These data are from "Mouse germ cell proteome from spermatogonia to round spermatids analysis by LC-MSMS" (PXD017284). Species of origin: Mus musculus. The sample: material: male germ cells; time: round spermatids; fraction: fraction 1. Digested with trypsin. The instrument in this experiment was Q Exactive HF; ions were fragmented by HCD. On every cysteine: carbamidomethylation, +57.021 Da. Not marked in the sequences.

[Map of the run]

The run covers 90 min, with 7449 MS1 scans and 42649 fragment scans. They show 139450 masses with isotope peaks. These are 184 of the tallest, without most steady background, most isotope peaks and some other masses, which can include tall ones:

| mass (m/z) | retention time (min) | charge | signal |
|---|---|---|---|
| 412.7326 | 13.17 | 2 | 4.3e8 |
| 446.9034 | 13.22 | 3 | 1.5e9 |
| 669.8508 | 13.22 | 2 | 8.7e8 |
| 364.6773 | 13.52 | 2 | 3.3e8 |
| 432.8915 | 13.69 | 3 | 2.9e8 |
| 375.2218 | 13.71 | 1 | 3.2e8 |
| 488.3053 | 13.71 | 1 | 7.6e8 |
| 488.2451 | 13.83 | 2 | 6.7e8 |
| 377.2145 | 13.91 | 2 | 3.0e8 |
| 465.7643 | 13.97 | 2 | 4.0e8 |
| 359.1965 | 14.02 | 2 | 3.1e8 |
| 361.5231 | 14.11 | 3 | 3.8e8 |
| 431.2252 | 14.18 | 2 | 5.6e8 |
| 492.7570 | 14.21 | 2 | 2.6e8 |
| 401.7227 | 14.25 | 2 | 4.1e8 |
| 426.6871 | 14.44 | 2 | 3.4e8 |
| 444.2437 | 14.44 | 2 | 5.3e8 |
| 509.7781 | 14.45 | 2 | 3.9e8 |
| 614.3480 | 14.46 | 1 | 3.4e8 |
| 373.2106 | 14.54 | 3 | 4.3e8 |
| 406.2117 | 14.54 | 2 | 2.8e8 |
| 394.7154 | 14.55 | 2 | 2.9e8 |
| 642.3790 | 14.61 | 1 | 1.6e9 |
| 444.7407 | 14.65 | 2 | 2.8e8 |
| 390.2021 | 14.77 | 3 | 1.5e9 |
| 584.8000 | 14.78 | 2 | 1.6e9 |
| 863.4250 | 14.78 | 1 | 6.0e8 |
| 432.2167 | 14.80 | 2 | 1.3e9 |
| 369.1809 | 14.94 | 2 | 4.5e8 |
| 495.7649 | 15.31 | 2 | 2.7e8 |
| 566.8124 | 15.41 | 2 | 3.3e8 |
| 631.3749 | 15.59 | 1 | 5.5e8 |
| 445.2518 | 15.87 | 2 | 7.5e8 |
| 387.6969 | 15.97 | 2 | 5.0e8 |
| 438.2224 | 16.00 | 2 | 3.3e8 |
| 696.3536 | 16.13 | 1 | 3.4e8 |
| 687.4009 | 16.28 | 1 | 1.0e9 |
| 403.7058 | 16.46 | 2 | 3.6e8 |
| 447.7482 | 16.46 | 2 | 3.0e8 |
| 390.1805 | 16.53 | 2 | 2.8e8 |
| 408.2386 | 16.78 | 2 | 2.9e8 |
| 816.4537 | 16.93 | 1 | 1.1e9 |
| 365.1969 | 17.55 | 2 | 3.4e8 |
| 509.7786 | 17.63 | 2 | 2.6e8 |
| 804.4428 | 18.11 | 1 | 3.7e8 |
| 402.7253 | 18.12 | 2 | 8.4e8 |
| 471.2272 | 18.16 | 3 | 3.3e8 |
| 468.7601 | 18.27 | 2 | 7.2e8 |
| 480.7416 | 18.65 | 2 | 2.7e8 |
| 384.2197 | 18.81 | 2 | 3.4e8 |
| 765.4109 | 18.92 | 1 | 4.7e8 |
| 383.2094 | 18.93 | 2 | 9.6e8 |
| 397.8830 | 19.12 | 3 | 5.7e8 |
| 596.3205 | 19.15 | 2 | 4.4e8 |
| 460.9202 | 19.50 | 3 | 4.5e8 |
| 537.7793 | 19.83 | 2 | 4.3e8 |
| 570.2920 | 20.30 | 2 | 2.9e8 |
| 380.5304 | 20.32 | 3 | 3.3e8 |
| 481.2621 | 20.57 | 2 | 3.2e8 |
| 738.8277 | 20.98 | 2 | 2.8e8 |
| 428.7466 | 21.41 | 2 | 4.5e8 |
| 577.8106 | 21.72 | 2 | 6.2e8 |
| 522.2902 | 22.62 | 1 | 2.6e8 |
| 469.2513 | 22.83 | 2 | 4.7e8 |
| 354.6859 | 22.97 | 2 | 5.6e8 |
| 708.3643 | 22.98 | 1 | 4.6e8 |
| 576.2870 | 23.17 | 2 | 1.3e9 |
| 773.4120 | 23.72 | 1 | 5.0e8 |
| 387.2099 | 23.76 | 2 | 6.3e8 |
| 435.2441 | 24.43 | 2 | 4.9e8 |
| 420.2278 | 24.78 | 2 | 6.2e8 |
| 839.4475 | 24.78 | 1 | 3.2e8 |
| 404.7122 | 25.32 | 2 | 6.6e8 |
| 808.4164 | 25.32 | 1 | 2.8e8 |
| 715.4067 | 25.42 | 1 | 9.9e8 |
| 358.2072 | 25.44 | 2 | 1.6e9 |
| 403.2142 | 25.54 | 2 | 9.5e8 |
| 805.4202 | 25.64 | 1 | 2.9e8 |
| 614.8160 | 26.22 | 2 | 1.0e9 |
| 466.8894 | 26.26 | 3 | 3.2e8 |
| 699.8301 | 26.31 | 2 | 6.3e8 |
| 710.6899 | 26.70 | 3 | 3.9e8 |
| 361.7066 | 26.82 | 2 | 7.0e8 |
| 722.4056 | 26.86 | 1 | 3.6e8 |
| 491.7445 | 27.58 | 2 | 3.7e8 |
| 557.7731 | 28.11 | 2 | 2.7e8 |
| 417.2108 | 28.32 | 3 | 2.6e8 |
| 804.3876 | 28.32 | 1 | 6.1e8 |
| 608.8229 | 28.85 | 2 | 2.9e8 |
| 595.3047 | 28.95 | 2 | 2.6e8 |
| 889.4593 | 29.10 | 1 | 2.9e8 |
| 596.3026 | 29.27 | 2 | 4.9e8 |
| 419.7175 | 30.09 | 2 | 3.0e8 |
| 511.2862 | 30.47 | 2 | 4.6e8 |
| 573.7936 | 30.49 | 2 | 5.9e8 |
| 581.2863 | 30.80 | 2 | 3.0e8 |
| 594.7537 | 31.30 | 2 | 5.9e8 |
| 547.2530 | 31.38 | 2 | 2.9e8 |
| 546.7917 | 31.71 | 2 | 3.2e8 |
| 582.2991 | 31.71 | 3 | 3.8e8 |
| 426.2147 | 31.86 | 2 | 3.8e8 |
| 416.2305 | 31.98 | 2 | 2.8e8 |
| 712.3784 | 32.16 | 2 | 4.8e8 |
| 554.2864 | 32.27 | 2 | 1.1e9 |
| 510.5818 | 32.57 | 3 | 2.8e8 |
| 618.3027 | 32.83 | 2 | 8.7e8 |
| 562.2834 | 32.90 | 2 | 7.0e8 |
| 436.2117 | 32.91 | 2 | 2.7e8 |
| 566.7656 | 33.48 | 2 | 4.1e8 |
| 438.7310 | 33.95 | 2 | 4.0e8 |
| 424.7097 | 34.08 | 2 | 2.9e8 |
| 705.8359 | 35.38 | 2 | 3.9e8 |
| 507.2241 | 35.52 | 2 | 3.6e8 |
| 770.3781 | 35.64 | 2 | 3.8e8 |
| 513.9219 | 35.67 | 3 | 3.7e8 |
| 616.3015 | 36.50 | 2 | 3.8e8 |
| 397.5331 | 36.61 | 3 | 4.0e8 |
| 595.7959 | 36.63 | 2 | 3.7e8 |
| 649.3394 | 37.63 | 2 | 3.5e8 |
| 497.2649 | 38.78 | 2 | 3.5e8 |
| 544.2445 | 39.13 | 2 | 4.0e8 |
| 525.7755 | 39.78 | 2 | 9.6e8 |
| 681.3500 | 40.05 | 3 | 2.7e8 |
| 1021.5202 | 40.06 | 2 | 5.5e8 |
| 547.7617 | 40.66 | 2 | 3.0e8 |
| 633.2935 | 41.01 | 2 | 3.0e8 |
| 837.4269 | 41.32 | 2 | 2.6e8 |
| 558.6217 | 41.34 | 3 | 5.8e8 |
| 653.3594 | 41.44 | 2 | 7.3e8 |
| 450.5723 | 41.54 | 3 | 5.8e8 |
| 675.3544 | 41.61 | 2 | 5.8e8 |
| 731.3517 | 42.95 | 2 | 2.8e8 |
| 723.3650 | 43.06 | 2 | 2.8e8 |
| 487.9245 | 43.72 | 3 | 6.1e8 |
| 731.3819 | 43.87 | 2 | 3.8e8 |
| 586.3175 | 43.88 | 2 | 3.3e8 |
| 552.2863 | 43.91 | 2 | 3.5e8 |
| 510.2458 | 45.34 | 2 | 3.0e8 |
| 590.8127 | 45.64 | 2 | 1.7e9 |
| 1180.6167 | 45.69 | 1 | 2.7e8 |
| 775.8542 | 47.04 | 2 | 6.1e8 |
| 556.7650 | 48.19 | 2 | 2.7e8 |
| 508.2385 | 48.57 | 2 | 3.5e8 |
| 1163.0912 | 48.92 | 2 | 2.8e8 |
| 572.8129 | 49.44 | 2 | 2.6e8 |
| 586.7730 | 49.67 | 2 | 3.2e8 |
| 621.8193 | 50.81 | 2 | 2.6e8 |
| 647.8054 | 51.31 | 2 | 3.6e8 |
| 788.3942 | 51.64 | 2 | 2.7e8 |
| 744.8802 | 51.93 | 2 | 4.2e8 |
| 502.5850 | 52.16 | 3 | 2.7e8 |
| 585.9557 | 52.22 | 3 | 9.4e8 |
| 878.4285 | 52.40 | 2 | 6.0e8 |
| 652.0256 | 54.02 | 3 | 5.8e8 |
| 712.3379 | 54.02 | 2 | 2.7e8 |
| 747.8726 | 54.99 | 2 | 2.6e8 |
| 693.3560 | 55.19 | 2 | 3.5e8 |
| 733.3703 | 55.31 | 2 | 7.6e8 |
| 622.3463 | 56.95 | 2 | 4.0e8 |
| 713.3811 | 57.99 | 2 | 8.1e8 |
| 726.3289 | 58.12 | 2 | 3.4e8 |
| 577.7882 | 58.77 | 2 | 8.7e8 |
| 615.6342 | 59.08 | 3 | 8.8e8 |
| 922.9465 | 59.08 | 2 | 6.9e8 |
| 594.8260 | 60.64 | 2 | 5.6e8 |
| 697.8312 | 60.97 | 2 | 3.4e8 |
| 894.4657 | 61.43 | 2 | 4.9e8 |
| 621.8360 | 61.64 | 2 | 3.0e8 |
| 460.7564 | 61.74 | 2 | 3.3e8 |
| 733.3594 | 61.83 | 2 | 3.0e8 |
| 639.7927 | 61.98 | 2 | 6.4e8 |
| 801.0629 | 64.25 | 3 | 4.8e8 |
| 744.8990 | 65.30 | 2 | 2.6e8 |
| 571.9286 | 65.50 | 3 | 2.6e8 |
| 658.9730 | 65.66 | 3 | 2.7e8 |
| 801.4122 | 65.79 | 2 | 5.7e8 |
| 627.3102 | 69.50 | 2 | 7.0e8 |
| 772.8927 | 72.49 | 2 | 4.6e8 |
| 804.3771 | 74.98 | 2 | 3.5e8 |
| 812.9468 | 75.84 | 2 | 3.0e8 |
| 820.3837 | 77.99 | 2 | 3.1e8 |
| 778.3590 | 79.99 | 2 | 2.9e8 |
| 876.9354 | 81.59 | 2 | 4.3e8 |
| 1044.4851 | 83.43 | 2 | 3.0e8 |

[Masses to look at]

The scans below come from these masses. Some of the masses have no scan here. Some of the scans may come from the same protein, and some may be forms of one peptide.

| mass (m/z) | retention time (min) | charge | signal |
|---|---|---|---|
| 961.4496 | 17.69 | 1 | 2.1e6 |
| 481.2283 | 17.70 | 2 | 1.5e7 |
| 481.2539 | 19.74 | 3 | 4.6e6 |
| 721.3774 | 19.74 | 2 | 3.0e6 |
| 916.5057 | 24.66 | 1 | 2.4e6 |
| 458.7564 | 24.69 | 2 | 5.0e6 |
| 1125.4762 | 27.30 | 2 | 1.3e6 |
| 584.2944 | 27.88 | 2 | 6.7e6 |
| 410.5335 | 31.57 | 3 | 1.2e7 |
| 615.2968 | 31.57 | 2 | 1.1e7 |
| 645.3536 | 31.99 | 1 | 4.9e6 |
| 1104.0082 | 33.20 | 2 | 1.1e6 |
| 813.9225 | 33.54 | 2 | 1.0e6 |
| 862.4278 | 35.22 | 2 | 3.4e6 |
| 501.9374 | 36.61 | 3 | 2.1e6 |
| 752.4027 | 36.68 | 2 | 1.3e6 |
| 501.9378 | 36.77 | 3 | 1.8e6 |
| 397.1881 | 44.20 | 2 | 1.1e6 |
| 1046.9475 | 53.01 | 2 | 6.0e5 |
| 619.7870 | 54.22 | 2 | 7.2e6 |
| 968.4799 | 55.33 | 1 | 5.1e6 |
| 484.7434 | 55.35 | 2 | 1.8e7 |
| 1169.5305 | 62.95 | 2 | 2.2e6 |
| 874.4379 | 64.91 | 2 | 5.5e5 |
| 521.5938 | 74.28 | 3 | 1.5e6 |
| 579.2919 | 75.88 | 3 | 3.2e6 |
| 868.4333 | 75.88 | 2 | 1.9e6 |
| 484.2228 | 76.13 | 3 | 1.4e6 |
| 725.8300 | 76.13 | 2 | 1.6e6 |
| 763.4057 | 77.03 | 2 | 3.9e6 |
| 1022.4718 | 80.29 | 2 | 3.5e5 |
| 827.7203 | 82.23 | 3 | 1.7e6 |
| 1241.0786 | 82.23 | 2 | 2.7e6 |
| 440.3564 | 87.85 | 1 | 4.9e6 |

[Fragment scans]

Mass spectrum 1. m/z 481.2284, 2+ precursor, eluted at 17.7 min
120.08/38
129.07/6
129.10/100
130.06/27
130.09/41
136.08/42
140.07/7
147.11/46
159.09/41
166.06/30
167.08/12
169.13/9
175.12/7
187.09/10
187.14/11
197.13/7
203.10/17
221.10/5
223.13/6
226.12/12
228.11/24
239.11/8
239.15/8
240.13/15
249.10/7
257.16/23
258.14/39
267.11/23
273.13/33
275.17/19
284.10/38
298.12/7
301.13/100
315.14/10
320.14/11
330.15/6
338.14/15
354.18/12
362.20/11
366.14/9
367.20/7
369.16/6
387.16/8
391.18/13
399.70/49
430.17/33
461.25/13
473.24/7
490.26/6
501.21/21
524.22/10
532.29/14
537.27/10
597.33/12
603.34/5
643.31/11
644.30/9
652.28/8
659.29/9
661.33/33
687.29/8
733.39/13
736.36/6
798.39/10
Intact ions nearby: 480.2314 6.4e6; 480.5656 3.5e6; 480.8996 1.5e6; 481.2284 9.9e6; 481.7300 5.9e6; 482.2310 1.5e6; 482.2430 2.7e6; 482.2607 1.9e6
What it could be:
1. YHEAWQK	99%
Protein: CTP synthase 1 (Ctps1, P70698)
Ions assigned: 129.10 y1-H2O, 130.09 y1-NH3, 136.08 Y immonium, 147.11 y1, 159.09 W immonium, 239.11 int HE-CO, 249.10 int HE-H2O, 257.16 y2-H2O, 258.14 y2-NH3, 267.11 int HE, 273.13 a2, 275.17 y2, 301.13 b2, 315.14 int WQ, 320.14 int HEA-H2O, 338.14 int HEA, 369.16 int EAW-H2O, 387.16 int EAW, 391.18 y6-NH3++, 399.70 y6++, 430.17 b3, 461.25 y3, 501.21 b4, 524.22 int HEAW, 532.29 y4, 644.30 y5-NH3, 659.29 a5, 661.33 y5, 687.29 b5, 798.39 y6

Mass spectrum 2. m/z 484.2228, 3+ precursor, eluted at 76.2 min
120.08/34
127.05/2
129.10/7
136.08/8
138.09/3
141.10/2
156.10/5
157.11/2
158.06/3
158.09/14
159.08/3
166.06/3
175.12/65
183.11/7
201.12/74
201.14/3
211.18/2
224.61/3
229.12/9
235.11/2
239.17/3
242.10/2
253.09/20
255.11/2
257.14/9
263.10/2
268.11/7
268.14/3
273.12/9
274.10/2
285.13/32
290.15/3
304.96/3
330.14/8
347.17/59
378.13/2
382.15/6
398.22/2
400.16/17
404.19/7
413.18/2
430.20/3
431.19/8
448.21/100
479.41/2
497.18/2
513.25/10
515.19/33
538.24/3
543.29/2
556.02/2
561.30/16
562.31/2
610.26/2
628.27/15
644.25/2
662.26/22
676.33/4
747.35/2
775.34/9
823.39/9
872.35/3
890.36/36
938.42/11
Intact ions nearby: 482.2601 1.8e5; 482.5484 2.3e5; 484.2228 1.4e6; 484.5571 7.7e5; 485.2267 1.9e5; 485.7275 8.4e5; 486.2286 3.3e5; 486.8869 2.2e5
What it could be:
1. DLFHDFDITGDR	99%
Protein: EF-hand calcium-binding domain-containing protein 9 (Efcab9, Q9DAM2)
Ions assigned: 120.08 F immonium, 157.11 y1-H2O, 158.09 y1-NH3, 159.08 int TG, 175.12 y1, 201.12 a2, 224.61 y4++, 229.12 b2, 235.11 int DF-CO, 253.09 int HD, 257.14 int FH-CO, 263.10 int DF, 273.12 y2-NH3, 274.10 int TGD, 285.13 int FH, 290.15 y2, 330.14 y3-NH3, 347.17 y3, 378.13 int DFD, 398.22 int LFH, 400.16 int FHD, 430.20 y4-H2O, 431.19 y4-NH3, 448.21 y4, 513.25 b4, 515.19 int HDFD, 538.24 y9++, 543.29 y5-H2O, 561.30 y5, 610.26 b5-H2O, 628.27 b5, 676.33 y6, 747.35 a6, 775.34 b6, 823.39 y7, 872.35 b7-H2O, 890.36 b7, 938.42 y8

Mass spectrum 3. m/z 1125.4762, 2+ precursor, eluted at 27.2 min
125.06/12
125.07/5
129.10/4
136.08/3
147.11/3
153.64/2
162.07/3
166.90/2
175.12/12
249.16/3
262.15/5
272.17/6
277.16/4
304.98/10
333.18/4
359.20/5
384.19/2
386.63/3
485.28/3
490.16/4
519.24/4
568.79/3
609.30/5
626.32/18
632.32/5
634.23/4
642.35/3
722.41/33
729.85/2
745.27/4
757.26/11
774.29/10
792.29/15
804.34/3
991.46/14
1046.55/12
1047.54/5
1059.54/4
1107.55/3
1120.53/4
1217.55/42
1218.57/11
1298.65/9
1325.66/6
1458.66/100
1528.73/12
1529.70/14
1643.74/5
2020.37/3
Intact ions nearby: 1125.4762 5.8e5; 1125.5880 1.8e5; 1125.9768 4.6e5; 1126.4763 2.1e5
What it could be:
1. ASGSGSCNAPGSPEGSSQLCSPR	90%
Protein: Bridging integrator 2 (Bin2, D3Z6Q9)
Ions assigned: 175.12 y1, 272.17 y2, 359.20 y3, 519.24 y4, 632.32 y5, 774.29 b9-H2O, 792.29 b9, 991.46 y9, 1217.55 y11, 1458.66 y14, 1529.70 y15, 1643.74 y16

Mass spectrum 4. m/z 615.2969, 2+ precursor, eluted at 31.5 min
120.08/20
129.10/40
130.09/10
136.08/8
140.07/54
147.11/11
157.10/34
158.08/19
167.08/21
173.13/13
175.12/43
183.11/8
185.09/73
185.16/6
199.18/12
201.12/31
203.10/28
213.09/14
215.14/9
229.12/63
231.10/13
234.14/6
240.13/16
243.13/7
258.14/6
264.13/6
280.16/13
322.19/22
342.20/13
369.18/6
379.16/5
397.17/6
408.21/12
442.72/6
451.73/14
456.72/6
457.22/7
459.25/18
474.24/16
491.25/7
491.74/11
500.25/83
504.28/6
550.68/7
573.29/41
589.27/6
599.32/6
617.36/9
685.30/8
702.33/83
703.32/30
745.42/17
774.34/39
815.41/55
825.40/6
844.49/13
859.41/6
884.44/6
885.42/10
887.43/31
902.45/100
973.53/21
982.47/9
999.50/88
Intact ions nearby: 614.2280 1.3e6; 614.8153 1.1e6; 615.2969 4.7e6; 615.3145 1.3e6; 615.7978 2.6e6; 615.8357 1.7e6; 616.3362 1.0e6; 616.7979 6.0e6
What it could be:
1. ETPSIENHFR	99%
Protein: Mitochondrial protein C2orf69 homolog (Q9D9H8)
Ions assigned: 120.08 F immonium, 157.10 int PS-CO, 167.08 int PS-H2O, 173.13 int SI-CO, 175.12 y1, 183.11 int SI-H2O, 185.09 int PS, 201.12 int SI, 203.10 a2, 213.09 b2-H2O, 215.14 int IE-CO, 231.10 b2, 243.13 int IE, 322.19 y2, 397.17 b4-H2O, 408.21 y6++, 442.72 y7-H2O++, 451.73 y7++, 459.25 y3, 491.25 y8-H2O++, 491.74 y8-NH3++, 500.25 y8++, 573.29 y4, 685.30 y5-NH3, 702.33 y5, 815.41 y6, 884.44 y7-H2O, 885.42 y7-NH3, 902.45 y7, 982.47 y8-NH3, 999.50 y8

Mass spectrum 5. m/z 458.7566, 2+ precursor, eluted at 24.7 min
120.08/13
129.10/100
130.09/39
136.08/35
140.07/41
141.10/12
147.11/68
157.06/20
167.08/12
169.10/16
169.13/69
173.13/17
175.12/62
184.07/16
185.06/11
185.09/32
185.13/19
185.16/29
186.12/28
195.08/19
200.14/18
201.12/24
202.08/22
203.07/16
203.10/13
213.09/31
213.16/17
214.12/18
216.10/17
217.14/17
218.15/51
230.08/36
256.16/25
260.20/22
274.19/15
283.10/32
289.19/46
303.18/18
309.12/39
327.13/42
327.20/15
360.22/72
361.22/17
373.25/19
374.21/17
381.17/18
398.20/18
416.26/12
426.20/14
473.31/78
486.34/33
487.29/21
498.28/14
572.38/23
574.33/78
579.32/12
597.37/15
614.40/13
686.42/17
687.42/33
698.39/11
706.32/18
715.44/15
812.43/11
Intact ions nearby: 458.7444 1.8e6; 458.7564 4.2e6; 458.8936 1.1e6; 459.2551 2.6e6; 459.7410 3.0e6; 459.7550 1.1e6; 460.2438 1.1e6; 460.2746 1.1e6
What it could be:
1. ETNVLAAAK	99%
Protein: STE20-like serine/threonine-protein kinase (Slk, O54988)
Ions assigned: 129.10 y1-H2O, 130.09 y1-NH3, 147.11 y1, 200.14 y2-H2O, 201.12 y2-NH3, 203.10 a2, 213.09 b2-H2O, 214.12 int AAA, 218.15 y2, 256.16 int LAA, 289.19 y3, 327.13 b3-H2O, 327.20 int NVL, 360.22 y4, 426.20 b4-H2O, 473.31 y5, 572.38 y6, 686.42 y7

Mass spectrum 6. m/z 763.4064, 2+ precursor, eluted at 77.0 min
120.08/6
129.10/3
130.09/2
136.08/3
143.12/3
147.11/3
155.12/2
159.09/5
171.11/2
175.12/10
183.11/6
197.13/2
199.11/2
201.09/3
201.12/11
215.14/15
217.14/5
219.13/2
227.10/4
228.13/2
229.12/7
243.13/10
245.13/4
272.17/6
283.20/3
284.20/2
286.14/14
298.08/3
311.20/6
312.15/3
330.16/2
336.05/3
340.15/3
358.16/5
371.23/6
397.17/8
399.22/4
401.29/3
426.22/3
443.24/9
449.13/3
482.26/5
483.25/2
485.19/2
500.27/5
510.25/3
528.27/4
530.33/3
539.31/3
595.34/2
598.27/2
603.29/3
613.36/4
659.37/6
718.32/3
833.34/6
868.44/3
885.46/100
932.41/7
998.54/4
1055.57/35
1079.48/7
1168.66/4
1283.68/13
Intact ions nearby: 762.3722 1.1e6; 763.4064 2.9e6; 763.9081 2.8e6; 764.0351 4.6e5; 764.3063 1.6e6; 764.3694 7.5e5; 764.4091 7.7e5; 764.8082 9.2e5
What it could be:
1. LEN[Deamidated]LGIPEEELLR	99%
Protein: Protein Dr1 (Dr1, Q91WV0)
Ions assigned: 143.12 int LG-CO, 171.11 int LG, 175.12 y1, 199.11 int PE-CO, 201.12 int N[Deamidated]L-CO, 215.14 a2, 227.10 int PE, 229.12 int N[Deamidated]L, 243.13 b2, 284.20 int LGI, 286.14 int N[Deamidated]LG, 330.16 a3, 340.15 b3-H2O, 358.16 b3, 399.22 int N[Deamidated]LGI, 401.29 y3, 485.19 int PEEE, 500.27 a5, 510.25 b5-H2O, 528.27 b5, 530.33 y4, 598.27 int PEEEL, 659.37 y5, 868.44 y7-NH3, 885.46 y7, 998.54 y8, 1055.57 y9, 1168.66 y10, 1283.68 y11

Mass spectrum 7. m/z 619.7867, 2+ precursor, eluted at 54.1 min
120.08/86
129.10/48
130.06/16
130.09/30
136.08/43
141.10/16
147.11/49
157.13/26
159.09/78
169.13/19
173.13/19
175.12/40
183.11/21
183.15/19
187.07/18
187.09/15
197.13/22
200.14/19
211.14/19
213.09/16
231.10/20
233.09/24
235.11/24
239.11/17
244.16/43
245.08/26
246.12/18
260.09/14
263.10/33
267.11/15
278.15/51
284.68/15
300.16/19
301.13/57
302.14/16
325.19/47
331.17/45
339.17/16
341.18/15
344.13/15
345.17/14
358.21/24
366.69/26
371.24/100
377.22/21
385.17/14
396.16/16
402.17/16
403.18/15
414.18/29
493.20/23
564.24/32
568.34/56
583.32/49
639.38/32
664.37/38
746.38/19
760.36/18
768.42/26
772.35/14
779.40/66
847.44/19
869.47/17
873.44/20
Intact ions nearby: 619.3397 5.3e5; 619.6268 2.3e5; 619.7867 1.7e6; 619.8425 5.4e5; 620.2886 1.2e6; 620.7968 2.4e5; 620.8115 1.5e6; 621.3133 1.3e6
What it could be:
1. EGSWDSSLVMK	99%
Protein: Serine-rich single-pass membrane protein 1 (Ssmem1, Q9D9Y8)
Ions assigned: 129.10 y1-H2O, 130.09 y1-NH3, 147.11 y1, 159.09 W immonium, 187.07 b2, 278.15 y2, 377.22 y3, 664.37 y6, 779.40 y7

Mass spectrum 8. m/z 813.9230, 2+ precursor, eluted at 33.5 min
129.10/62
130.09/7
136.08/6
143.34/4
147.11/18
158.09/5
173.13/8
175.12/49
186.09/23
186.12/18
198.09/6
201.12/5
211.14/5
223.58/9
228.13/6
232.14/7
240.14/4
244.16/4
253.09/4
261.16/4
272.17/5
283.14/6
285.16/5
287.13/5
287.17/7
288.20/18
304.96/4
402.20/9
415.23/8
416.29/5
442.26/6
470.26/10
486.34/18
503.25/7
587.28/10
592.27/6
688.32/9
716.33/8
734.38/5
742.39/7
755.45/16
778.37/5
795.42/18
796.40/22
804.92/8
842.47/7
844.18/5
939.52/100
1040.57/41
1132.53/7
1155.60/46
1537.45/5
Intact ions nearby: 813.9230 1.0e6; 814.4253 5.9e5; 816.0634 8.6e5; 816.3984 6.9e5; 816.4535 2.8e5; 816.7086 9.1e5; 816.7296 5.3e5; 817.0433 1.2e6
What it could be:
1. GQTGKDTPSPGDVVLR	99%
Protein: Bridging integrator 2 (Bin2, D3Z6Q9)
Ions assigned: 158.09 a2, 175.12 y1, 186.09 b2, 186.12 int GK, 287.13 b3, 287.17 int TGK, 288.20 y2, 402.20 int TGKD, 415.23 int QTGK, 486.34 y4, 587.28 b6, 688.32 b7, 755.45 y7, 804.92 precursor-H2O++, 842.47 y8, 939.52 y9, 1040.57 y10, 1155.60 y11

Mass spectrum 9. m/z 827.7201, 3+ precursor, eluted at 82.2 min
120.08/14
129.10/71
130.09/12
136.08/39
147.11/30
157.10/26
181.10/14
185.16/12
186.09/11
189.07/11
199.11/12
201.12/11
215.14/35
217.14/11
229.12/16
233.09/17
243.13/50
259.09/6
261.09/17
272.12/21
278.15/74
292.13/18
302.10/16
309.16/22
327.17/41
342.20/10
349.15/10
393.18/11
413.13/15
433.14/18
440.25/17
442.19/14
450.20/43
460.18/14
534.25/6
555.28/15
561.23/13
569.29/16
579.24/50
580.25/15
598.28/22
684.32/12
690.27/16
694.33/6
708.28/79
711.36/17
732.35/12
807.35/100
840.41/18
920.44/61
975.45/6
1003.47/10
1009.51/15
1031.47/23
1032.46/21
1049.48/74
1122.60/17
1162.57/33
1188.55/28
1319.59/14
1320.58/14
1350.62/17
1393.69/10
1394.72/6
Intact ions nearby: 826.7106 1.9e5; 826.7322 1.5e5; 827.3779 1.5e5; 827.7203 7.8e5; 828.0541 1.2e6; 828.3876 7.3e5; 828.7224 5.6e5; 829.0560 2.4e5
What it could be:
1. GVDPTQIEYQGMIEIVEEGDMK	99%
Protein: Cold shock domain-containing protein E1 (Csde1, Q91W50)
Ions assigned: 129.10 a2, 130.09 y1-NH3, 136.08 Y immonium, 147.11 y1, 157.10 b2, 181.10 int PT-H2O, 186.09 int QG, 189.07 int GM, 199.11 int PT, 201.12 int VE-CO, 215.14 int IE-CO, 229.12 int VE, 243.13 int IE, 259.09 int EE, 272.12 b3, 278.15 y2, 292.13 int YQ, 302.10 int EGD, 309.16 int PTQ-H2O, 327.17 int PTQ, 342.20 int EIV, 349.15 int YQG, 393.18 y3, 433.14 int EGDM, 440.25 int PTQI, 442.19 int DPTQ, 450.20 y4, 534.25 int QIEY, 561.23 y5-H2O, 569.29 int PTQIE, 579.24 y5, 598.28 b6, 690.27 y6-H2O, 694.33 b7-NH3, 708.28 y6, 711.36 b7, 732.35 int PTQIEY, 807.35 y7, 840.41 b8, 920.44 y8, 1003.47 b9, 1031.47 y9-H2O, 1032.46 y9-NH3, 1049.48 y9, 1162.57 y10, 1188.55 b11, 1319.59 b12, 1350.62 y12

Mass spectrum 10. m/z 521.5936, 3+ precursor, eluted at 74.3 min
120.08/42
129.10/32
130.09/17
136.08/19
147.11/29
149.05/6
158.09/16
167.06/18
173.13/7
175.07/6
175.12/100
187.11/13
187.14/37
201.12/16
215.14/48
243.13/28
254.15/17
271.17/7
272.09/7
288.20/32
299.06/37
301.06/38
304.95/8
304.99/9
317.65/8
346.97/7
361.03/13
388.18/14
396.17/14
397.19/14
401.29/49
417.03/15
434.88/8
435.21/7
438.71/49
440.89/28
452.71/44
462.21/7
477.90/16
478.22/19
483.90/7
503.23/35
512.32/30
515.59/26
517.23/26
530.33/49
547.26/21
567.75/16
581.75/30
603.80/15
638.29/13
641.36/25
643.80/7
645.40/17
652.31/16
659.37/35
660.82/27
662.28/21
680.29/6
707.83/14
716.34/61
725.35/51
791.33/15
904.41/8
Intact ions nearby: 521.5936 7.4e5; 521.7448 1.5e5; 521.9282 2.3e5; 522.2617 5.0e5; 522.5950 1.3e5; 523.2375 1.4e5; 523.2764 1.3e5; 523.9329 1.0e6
Compared with scan 6, the neutral mass is about 36.96 Da heavier. The peaks in common include that scan's b2, y1, y3, y4 and y5.
What it could be:
1. LENLGIPEEELLR + a calcium ion in place of two protons (+37.947 Da) (site open)	90%
Protein: Protein Dr1 (Dr1, Q91WV0)
Ions assigned: 158.09 y1-NH3, 175.12 y1, 215.14 a2, 243.13 b2, 271.17 y2-NH3, 288.20 y2, 401.29 y3, 440.89 y11+++, 462.21 y7++, 483.90 y12+++, 512.32 y4-H2O, 515.59 precursor-H2O+++, 530.33 y4, 547.26 y9++, 603.80 y10++, 641.36 y5-H2O, 652.31 y11-NH3++, 659.37 y5, 660.82 y11++, 716.34 y12-H2O++, 725.35 y12++, 904.41 b8

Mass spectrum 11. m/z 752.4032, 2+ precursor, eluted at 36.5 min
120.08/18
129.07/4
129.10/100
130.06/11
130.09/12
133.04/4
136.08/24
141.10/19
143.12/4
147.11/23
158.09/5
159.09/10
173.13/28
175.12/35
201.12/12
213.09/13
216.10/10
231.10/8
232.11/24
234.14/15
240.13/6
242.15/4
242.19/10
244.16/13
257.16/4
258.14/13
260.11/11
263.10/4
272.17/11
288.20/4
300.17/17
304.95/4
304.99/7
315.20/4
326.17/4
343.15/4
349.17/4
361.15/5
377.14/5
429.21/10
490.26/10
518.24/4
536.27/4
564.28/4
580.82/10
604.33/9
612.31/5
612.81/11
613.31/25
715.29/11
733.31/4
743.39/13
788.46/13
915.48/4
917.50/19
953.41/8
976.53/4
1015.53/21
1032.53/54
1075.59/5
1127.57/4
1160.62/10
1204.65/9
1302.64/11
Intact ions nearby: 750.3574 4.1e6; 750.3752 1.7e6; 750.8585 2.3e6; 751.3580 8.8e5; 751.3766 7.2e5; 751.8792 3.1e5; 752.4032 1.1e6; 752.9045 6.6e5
What it could be:
1. IWEVKEELKDSK	99%
Protein: M-phase phosphoprotein 8 (Mphosph8, Q3TYA6)
Ions assigned: 129.10 y1-H2O, 130.09 y1-NH3, 147.11 y1, 159.09 W immonium, 234.14 y2, 272.17 a2, 300.17 b2, 349.17 y3, 429.21 b3, 976.53 y8, 1075.59 y9, 1204.65 y10

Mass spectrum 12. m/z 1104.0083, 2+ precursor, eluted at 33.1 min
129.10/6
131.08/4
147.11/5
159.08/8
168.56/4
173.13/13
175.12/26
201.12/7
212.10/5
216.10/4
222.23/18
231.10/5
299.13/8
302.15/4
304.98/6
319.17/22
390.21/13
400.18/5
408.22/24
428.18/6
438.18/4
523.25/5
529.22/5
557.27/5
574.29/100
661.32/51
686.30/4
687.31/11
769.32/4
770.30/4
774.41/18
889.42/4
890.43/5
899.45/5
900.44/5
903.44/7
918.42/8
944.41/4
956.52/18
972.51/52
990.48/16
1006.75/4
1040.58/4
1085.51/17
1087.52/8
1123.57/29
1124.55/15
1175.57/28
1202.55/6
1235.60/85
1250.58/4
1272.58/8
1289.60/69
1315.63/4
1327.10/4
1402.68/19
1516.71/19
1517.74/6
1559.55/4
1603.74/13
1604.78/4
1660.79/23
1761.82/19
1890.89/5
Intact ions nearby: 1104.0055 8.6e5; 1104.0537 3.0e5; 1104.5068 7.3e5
What it could be:
1. SAGTETGSNINANSELSPSAGSR	99%
Protein: Sister chromatid cohesion protein PDS5 homolog A (Pds5a, Q6A026)
Ions assigned: 131.08 a2, 159.08 b2, 173.13 int LS-CO, 175.12 y1, 201.12 int LS, 216.10 b3, 231.10 int TE, 299.13 b4-H2O, 302.15 y3-NH3, 319.17 y3, 390.21 y4, 400.18 int PSAGS, 428.18 b5-H2O, 529.22 b6-H2O, 557.27 y6-NH3, 574.29 y6, 661.32 y7, 774.41 y8, 903.44 y9, 918.42 b10, 990.48 y10, 1175.57 y12, 1272.58 y13-NH3, 1289.60 y13, 1402.68 y14, 1516.71 y15, 1603.74 y16, 1660.79 y17, 1761.82 y18, 1890.89 y19

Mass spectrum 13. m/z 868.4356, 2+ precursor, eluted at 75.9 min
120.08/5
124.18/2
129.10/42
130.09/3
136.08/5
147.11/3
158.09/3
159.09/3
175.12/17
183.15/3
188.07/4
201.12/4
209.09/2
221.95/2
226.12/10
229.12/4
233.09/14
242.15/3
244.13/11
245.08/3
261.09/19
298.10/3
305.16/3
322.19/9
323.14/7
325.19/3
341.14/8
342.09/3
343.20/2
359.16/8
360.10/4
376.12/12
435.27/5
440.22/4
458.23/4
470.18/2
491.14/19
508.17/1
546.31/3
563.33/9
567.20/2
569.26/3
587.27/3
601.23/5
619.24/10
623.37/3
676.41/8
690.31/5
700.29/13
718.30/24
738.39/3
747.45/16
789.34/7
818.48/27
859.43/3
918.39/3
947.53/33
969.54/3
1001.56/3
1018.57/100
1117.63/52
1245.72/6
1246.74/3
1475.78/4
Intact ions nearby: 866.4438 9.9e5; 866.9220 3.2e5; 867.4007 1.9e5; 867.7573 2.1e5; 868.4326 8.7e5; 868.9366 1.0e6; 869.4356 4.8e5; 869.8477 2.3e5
What it could be:
1. MEDDKVAEAAIQIFR	99%
Protein: Sister chromatid cohesion protein PDS5 homolog A (Pds5a, Q6A026)
Ions assigned: 120.08 F immonium, 158.09 y1-NH3, 175.12 y1, 233.09 a2, 242.15 int IQ, 244.13 int DK, 245.08 int ED, 261.09 b2, 305.16 y2-NH3, 322.19 y2, 342.09 int EDD-H2O, 343.20 int DKV, 359.16 int DDK, 360.10 int EDD, 376.12 b3, 435.27 y3, 458.23 int DDKV, 491.14 b4, 546.31 y4-NH3, 563.33 y4, 587.27 b11++, 601.23 b5-H2O, 619.24 b5, 623.37 y11++, 676.41 y5, 690.31 a6, 700.29 b6-H2O, 718.30 b6, 738.39 y13++, 747.45 y6, 789.34 b7, 818.48 y7, 859.43 precursor-H2O++, 918.39 b8, 947.53 y8, 1018.57 y9, 1117.63 y10, 1245.72 y11, 1475.78 y13

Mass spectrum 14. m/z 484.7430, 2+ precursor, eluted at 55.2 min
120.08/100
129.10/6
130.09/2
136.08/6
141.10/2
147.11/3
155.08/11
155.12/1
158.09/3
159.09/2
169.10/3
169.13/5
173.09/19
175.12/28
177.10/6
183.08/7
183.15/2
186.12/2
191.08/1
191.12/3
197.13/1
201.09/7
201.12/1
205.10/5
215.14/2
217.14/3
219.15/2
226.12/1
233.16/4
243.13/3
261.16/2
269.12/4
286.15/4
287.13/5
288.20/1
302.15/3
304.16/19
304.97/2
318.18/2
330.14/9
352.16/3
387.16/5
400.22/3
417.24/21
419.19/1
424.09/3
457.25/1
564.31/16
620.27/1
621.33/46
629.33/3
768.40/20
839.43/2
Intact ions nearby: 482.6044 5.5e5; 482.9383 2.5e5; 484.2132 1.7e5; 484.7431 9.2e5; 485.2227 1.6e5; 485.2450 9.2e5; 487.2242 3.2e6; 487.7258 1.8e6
What it could be:
1. EAFGFIER	99%
Protein: Cold shock domain-containing protein E1 (Csde1, Q91W50)
Ions assigned: 120.08 F immonium, 158.09 y1-NH3, 173.09 a2, 175.12 y1, 177.10 int FG-CO, 183.08 b2-H2O, 201.09 b2, 205.10 int FG, 215.14 int IE-CO, 233.16 int FI-CO, 243.13 int IE, 261.16 int FI, 286.15 y2-H2O, 287.13 y2-NH3, 304.16 y2, 318.18 int GFI, 330.14 b3-H2O, 352.16 int FGF, 387.16 b4-H2O, 400.22 y3-NH3, 417.24 y3, 564.31 y4, 621.33 y5, 768.40 y6

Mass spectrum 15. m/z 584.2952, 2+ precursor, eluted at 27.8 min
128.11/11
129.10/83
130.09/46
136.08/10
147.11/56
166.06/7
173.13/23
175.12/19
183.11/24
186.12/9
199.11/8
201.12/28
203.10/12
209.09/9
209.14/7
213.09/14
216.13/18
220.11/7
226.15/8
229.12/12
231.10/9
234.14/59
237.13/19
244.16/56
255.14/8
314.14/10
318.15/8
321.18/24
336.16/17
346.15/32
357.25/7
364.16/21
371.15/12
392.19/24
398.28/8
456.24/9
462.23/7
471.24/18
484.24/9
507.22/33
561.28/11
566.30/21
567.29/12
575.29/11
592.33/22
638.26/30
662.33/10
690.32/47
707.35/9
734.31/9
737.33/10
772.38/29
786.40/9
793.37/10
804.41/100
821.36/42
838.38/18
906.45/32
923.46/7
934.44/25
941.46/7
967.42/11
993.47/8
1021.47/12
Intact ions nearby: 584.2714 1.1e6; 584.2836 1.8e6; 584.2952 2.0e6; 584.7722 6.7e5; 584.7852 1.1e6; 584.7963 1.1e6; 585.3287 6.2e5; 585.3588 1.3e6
What it could be:
1. RFEQEMLSK	99%
Protein: STE20-like serine/threonine-protein kinase (Slk, O54988)
Ions assigned: 129.10 y1-H2O, 130.09 y1-NH3, 147.11 y1, 216.13 y2-H2O, 234.14 y2, 561.28 b4, 575.29 precursor-H2O++, 662.33 a5, 690.32 b5, 793.37 a6, 821.36 b6, 906.45 a7, 934.44 b7, 993.47 y8-H2O, 1021.47 b8

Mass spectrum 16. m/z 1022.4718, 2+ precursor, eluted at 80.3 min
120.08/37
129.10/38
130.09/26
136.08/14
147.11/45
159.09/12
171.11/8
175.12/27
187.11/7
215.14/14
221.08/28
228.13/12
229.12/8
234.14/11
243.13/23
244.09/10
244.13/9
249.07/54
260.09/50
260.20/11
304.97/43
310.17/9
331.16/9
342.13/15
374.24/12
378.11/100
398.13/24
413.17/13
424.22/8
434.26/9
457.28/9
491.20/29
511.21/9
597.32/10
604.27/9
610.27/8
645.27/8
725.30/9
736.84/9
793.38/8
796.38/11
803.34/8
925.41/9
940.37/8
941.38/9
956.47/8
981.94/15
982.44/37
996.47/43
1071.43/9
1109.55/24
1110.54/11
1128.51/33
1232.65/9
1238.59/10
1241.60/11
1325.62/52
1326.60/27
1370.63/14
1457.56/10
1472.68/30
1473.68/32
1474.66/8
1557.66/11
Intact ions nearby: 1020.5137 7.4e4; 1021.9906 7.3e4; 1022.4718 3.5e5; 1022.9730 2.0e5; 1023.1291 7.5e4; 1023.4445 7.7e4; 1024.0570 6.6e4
What it could be:
1. SGDVDSLELGDMVEYSLSK	99%
Protein: Cold shock domain-containing protein E1 (Csde1, Q91W50)
Ions assigned: 129.10 y1-H2O, 130.09 y1-NH3, 136.08 Y immonium, 147.11 y1, 234.14 y2, 260.09 b3, 434.26 y4, 597.32 y5, 803.34 b8, 956.47 y8, 1128.51 y10, 1241.60 y11, 1370.63 y12

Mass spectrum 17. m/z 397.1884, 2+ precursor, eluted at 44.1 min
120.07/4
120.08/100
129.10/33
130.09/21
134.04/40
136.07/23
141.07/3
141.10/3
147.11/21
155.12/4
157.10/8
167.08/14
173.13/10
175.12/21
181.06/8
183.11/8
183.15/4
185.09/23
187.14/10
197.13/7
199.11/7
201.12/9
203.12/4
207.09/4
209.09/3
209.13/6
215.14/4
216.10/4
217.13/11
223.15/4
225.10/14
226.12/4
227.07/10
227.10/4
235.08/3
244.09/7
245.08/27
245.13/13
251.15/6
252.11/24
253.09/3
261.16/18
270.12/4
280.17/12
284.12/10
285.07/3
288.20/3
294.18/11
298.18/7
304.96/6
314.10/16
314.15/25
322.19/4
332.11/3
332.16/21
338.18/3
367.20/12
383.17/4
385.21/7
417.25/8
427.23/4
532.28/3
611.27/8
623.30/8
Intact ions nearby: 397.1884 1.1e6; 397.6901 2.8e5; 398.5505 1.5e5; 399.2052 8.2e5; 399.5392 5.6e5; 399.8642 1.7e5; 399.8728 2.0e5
What it could be:
1. FPSISQD	80%
Protein: CTP synthase 1 (Ctps1, P70698) (or a close relative), if the peptide is right
Ions assigned: 120.08 F immonium, 134.04 y1, 217.13 a2, 244.09 y2-H2O, 245.08 y2-NH3, 245.13 b2, 280.17 int PSI-H2O, 298.18 int PSI, 314.15 b3-H2O, 332.11 y3-NH3, 332.16 b3, 385.21 int PSIS, 427.23 b4-H2O, 532.28 b5

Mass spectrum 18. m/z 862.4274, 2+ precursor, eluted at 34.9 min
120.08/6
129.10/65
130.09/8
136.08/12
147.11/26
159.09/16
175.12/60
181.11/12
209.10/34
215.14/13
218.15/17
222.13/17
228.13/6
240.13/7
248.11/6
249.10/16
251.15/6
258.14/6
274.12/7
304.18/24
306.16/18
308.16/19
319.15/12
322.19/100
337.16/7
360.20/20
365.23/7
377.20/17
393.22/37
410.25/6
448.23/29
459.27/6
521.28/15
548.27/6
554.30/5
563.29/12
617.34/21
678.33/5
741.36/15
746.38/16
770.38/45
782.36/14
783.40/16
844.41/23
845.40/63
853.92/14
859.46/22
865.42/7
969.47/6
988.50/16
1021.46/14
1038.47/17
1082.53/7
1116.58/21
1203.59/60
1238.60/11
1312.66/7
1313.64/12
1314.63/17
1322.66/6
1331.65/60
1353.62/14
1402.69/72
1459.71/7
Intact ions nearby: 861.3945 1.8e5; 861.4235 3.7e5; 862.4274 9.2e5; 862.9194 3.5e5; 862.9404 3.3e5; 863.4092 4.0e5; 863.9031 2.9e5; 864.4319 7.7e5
What it could be:
1. LEKDSIQQSFSNEAK	90%
Protein: Serologically defined colon cancer antigen 8 homolog (Sdccag8, Q80UF4)
Ions assigned: 120.08 F immonium, 129.10 y1-H2O, 130.09 y1-NH3, 147.11 y1, 215.14 a2, 218.15 y2, 548.27 y5, 741.36 y13++, 782.36 y7, 853.92 precursor-NH3++, 1021.46 y9-NH3, 1038.47 y9, 1238.60 y11, 1353.62 y12

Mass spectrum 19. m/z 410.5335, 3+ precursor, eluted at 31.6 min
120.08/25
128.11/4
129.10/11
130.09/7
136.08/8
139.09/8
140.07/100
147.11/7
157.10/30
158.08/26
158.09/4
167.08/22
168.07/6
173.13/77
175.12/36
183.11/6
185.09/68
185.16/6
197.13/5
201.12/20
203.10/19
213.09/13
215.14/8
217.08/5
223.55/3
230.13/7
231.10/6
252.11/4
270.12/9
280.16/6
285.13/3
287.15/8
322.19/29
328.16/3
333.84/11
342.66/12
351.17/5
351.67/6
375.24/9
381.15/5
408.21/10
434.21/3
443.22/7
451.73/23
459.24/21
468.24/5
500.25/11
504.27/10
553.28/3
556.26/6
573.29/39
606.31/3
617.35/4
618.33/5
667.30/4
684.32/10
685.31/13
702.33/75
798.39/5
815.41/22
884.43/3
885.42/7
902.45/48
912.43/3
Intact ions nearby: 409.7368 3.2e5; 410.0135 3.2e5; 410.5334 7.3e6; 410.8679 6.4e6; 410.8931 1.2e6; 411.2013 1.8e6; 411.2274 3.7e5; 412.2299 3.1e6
The same neutral mass as scan 4, in a different charge state and at about the same time. The peaks in common include that scan's y3, y4, y5, y6, y6++, y7, y7++ and y8++.
What it could be:
1. ETPSIENHFR	99%
Protein: Mitochondrial protein C2orf69 homolog (Q9D9H8)
Ions assigned: 120.08 F immonium, 157.10 int PS-CO, 158.09 y1-NH3, 167.08 int PS-H2O, 173.13 int SI-CO, 175.12 y1, 183.11 int SI-H2O, 185.09 int PS, 201.12 int SI, 203.10 a2, 213.09 b2-H2O, 230.13 y3++, 231.10 b2, 252.11 int NH, 285.13 int HF, 287.15 y4++, 322.19 y2, 333.84 y8+++, 342.66 y5-H2O++, 351.67 y5++, 381.15 int ENH, 408.21 y6++, 443.22 y7-NH3++, 451.73 y7++, 459.24 y3, 500.25 y8++, 556.26 y4-NH3, 573.29 y4, 684.32 y5-H2O, 685.31 y5-NH3, 702.33 y5, 798.39 y6-NH3, 815.41 y6, 884.43 y7-H2O, 885.42 y7-NH3, 902.45 y7

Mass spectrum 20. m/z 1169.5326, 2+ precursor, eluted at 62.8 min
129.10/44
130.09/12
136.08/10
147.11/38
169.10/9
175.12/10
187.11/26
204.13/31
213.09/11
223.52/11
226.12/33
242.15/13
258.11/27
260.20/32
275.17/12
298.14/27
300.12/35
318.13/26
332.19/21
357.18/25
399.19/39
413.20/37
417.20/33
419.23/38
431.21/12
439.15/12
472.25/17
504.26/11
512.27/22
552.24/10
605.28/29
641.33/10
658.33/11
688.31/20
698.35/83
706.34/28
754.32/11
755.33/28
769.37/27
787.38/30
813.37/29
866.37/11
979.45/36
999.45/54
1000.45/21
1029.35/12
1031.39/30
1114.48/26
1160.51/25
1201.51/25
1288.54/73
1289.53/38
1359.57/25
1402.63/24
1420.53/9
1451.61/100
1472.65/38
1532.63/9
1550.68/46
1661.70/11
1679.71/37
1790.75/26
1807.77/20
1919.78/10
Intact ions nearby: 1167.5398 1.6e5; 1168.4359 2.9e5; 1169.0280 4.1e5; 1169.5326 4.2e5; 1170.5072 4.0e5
What it could be:
1. VSETLQEVYSSDWDGHEDLK selected as M+1	90%
Protein: Bridging integrator 2 (Bin2, D3Z6Q9)
Ions assigned: 129.10 y1-H2O, 130.09 y1-NH3, 136.08 Y immonium, 147.11 y1, 169.10 b2-H2O, 187.11 b2, 242.15 int LQ, 258.11 int QE, 260.20 y2, 298.14 b3-H2O, 300.12 int SET-H2O, 318.13 int SET, 357.18 int QEV, 399.19 b4-H2O, 417.20 b4, 431.21 int SETL, 439.15 int DGHE, 504.26 y4, 512.27 b5-H2O, 641.33 y5, 658.33 b6, 698.35 y6, 769.37 b7-H2O, 787.38 b7, 813.37 y7, 999.45 y8, 1114.48 y9, 1160.51 precursor-NH3++, 1201.51 y10, 1288.54 y11, 1451.61 y12, 1550.68 y13, 1661.70 y14-H2O, 1679.71 y14, 1790.75 y15-NH3, 1807.77 y15

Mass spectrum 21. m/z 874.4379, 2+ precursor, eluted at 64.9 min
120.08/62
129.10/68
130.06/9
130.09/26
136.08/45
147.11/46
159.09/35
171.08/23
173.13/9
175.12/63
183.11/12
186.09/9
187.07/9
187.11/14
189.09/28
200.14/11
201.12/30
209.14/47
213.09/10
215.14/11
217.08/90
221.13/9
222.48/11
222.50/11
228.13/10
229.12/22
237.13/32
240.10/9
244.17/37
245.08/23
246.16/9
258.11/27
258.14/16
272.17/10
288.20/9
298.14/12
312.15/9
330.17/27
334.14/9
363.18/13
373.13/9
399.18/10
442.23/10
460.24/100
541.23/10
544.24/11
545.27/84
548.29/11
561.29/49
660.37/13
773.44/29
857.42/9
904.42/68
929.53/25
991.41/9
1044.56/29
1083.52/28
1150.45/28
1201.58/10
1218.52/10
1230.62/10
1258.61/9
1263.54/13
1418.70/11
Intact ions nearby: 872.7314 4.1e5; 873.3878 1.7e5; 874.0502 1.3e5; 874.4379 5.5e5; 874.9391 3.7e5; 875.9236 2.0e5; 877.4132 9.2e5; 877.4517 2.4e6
What it could be:
1. SEISTWDGVIVTPSEK	99%
Protein: Interleukin enhancer-binding factor 2 (Ilf2, Q9CXY6)
Ions assigned: 129.10 y1-H2O, 130.09 y1-NH3, 147.11 y1, 159.09 W immonium, 189.09 a2, 217.08 b2, 258.14 y2-H2O, 312.15 b3-H2O, 330.17 b3, 363.18 y3, 399.18 b4-H2O, 442.23 y4-H2O, 460.24 y4, 561.29 y5, 660.37 y6, 773.44 y7, 929.53 y9, 1044.56 y10, 1230.62 y11, 1418.70 y13

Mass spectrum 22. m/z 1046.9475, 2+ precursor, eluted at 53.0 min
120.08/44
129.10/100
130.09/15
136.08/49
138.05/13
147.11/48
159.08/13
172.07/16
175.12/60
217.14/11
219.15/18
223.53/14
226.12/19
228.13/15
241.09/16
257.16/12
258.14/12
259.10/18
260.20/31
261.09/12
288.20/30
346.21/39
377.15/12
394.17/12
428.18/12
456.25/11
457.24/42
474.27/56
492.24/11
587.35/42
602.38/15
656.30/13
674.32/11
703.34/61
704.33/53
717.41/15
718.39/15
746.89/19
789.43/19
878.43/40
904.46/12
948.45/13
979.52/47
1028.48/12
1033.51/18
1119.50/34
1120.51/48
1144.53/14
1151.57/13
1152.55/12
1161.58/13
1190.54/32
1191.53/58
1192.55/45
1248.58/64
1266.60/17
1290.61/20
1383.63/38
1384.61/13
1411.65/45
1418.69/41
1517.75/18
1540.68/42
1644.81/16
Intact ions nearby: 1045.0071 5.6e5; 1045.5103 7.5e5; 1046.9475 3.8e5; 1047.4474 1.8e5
What it could be:
1. GNSYMEYSQEDAMIQAQK	99%
Protein: Tetratricopeptide repeat domain 6 (Ttc6, G3UYY4)
Ions assigned: 129.10 y1-H2O, 130.09 y1-NH3, 136.08 Y immonium, 147.11 y1, 172.07 b2, 241.09 b3-H2O, 257.16 y2-H2O, 258.14 y2-NH3, 259.10 b3, 346.21 y3, 456.25 y4-H2O, 457.24 y4-NH3, 474.27 y4, 587.35 y5, 718.39 y6, 789.43 y7, 904.46 y8, 1033.51 y9, 1144.53 y10-NH3, 1248.58 y11, 1411.65 y12, 1540.68 y13

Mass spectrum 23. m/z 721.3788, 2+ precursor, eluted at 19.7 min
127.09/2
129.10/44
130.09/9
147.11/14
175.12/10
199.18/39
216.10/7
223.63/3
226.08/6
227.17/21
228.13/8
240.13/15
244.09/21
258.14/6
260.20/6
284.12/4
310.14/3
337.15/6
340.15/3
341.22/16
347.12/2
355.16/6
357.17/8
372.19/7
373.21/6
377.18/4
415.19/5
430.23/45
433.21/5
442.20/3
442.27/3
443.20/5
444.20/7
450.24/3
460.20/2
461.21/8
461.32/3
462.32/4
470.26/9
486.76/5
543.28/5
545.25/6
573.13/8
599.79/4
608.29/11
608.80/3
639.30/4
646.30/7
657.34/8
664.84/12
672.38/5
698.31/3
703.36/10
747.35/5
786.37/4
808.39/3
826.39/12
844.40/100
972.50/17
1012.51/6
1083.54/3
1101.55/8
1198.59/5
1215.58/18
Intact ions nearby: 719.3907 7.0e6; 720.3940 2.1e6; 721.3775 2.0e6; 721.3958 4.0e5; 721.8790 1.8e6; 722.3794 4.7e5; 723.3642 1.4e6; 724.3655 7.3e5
What it could be:
1. ILNEKPTTDGPEK	99%
Protein: STE20-like serine/threonine-protein kinase (Slk, O54988)
Ions assigned: 129.10 y1-H2O, 130.09 y1-NH3, 147.11 y1, 199.18 a2, 216.10 int NE-CO, 226.08 int NE-H2O, 227.17 b2, 228.13 int LN, 244.09 int NE, 258.14 y2-H2O, 284.12 int GPE, 341.22 b3, 357.17 int LNE, 372.19 int NEK, 373.21 y3, 430.23 y4, 442.27 a4, 470.26 b4, 486.76 y9++, 545.25 y5, 608.29 y11++, 646.30 y6, 664.84 y12++, 747.35 y7, 826.39 y8-H2O, 844.40 y8, 972.50 y9, 1083.54 y10-H2O, 1101.55 y10, 1215.58 y11

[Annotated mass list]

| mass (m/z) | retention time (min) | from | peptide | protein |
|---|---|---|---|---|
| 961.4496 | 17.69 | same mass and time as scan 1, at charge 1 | YHEAWQK | Ctps1 |
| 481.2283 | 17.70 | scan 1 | YHEAWQK | Ctps1 |
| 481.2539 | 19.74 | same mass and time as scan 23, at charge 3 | ILNEKPTTDGPEK | Slk |
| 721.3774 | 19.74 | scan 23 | ILNEKPTTDGPEK | Slk |
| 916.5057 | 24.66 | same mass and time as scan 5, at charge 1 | ETNVLAAAK | Slk |
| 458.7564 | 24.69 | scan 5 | ETNVLAAAK | Slk |
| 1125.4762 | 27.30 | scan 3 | ASGSGSCNAPGSPEGSSQLCSPR | Bin2 |
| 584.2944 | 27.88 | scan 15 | RFEQEMLSK | Slk |
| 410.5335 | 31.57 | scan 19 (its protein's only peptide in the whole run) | ETPSIENHFR | Mitochondrial protein C2orf69 homolog (Q9D9H8) (rests on one peptide) |
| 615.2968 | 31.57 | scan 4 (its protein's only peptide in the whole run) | ETPSIENHFR | Mitochondrial protein C2orf69 homolog (Q9D9H8) (rests on one peptide) |
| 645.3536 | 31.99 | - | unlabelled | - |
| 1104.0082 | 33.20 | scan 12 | SAGTETGSNINANSELSPSAGSR | Pds5a |
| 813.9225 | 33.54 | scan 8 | GQTGKDTPSPGDVVLR | Bin2 |
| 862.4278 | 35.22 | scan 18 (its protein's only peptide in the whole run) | LEKDSIQQSFSNEAK | Sdccag8 (rests on one peptide) |
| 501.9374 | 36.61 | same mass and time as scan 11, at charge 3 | IWEVKEELKDSK | Mphosph8 |
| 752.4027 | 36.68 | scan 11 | IWEVKEELKDSK | Mphosph8 |
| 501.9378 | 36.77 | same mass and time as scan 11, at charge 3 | IWEVKEELKDSK | Mphosph8 |
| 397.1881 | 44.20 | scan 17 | FPSISQD (uncertain) | Ctps1 (or a close relative), if the peptide is right |
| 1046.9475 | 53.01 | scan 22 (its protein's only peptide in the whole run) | GNSYMEYSQEDAMIQAQK | Ttc6 (rests on one peptide) |
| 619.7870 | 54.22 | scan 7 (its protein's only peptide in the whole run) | EGSWDSSLVMK | Ssmem1 (rests on one peptide) |
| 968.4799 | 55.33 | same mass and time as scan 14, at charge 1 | EAFGFIER | Csde1 |
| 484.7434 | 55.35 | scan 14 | EAFGFIER | Csde1 |
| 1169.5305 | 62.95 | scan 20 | VSETLQEVYSSDWDGHEDLK selected as M+1 | Bin2 |
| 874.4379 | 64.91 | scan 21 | SEISTWDGVIVTPSEK | Ilf2 |
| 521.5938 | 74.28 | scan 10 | LENLGIPEEELLR and a calcium ion in place of two protons (+37.947 Da), position not fixed by the fragments | Dr1 |
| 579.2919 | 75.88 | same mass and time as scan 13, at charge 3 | MEDDKVAEAAIQIFR | Pds5a |
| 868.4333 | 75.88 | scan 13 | MEDDKVAEAAIQIFR | Pds5a |
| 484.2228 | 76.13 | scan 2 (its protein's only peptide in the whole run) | DLFHDFDITGDR | Efcab9 (rests on one peptide) |
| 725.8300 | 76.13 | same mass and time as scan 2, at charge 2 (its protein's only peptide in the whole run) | DLFHDFDITGDR | Efcab9 (rests on one peptide) |
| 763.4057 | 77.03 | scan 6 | LEN[Deamidated]LGIPEEELLR | Dr1 |
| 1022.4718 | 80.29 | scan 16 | SGDVDSLELGDMVEYSLSK | Csde1 |
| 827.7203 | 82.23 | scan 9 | GVDPTQIEYQGMIEIVEEGDMK | Csde1 |
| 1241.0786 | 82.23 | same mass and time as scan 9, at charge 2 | GVDPTQIEYQGMIEIVEEGDMK | Csde1 |
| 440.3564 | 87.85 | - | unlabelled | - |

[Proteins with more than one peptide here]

- Scans 3, 8 and 20: 3 peptides of Bridging integrator 2 (Bin2, D3Z6Q9). These scans cover residues 81-100, 372-387 and 419-441 of its 489 residues.
- Scans 5, 15 and 23: 3 peptides of STE20-like serine/threonine-protein kinase (Slk, O54988). These scans cover residues 55-63, 380-392 and 860-868 of its 1233 residues.
- Scans 9, 14 and 16: 3 peptides of Cold shock domain-containing protein E1 (Csde1, Q91W50). These scans cover residues 195-202, 550-568 and 607-628 of its 798 residues.
- Scans 12 and 13: 2 peptides of Sister chromatid cohesion protein PDS5 homolog A (Pds5a, Q6A026). These scans cover residues 688-702 and 1158-1180 of its 1332 residues.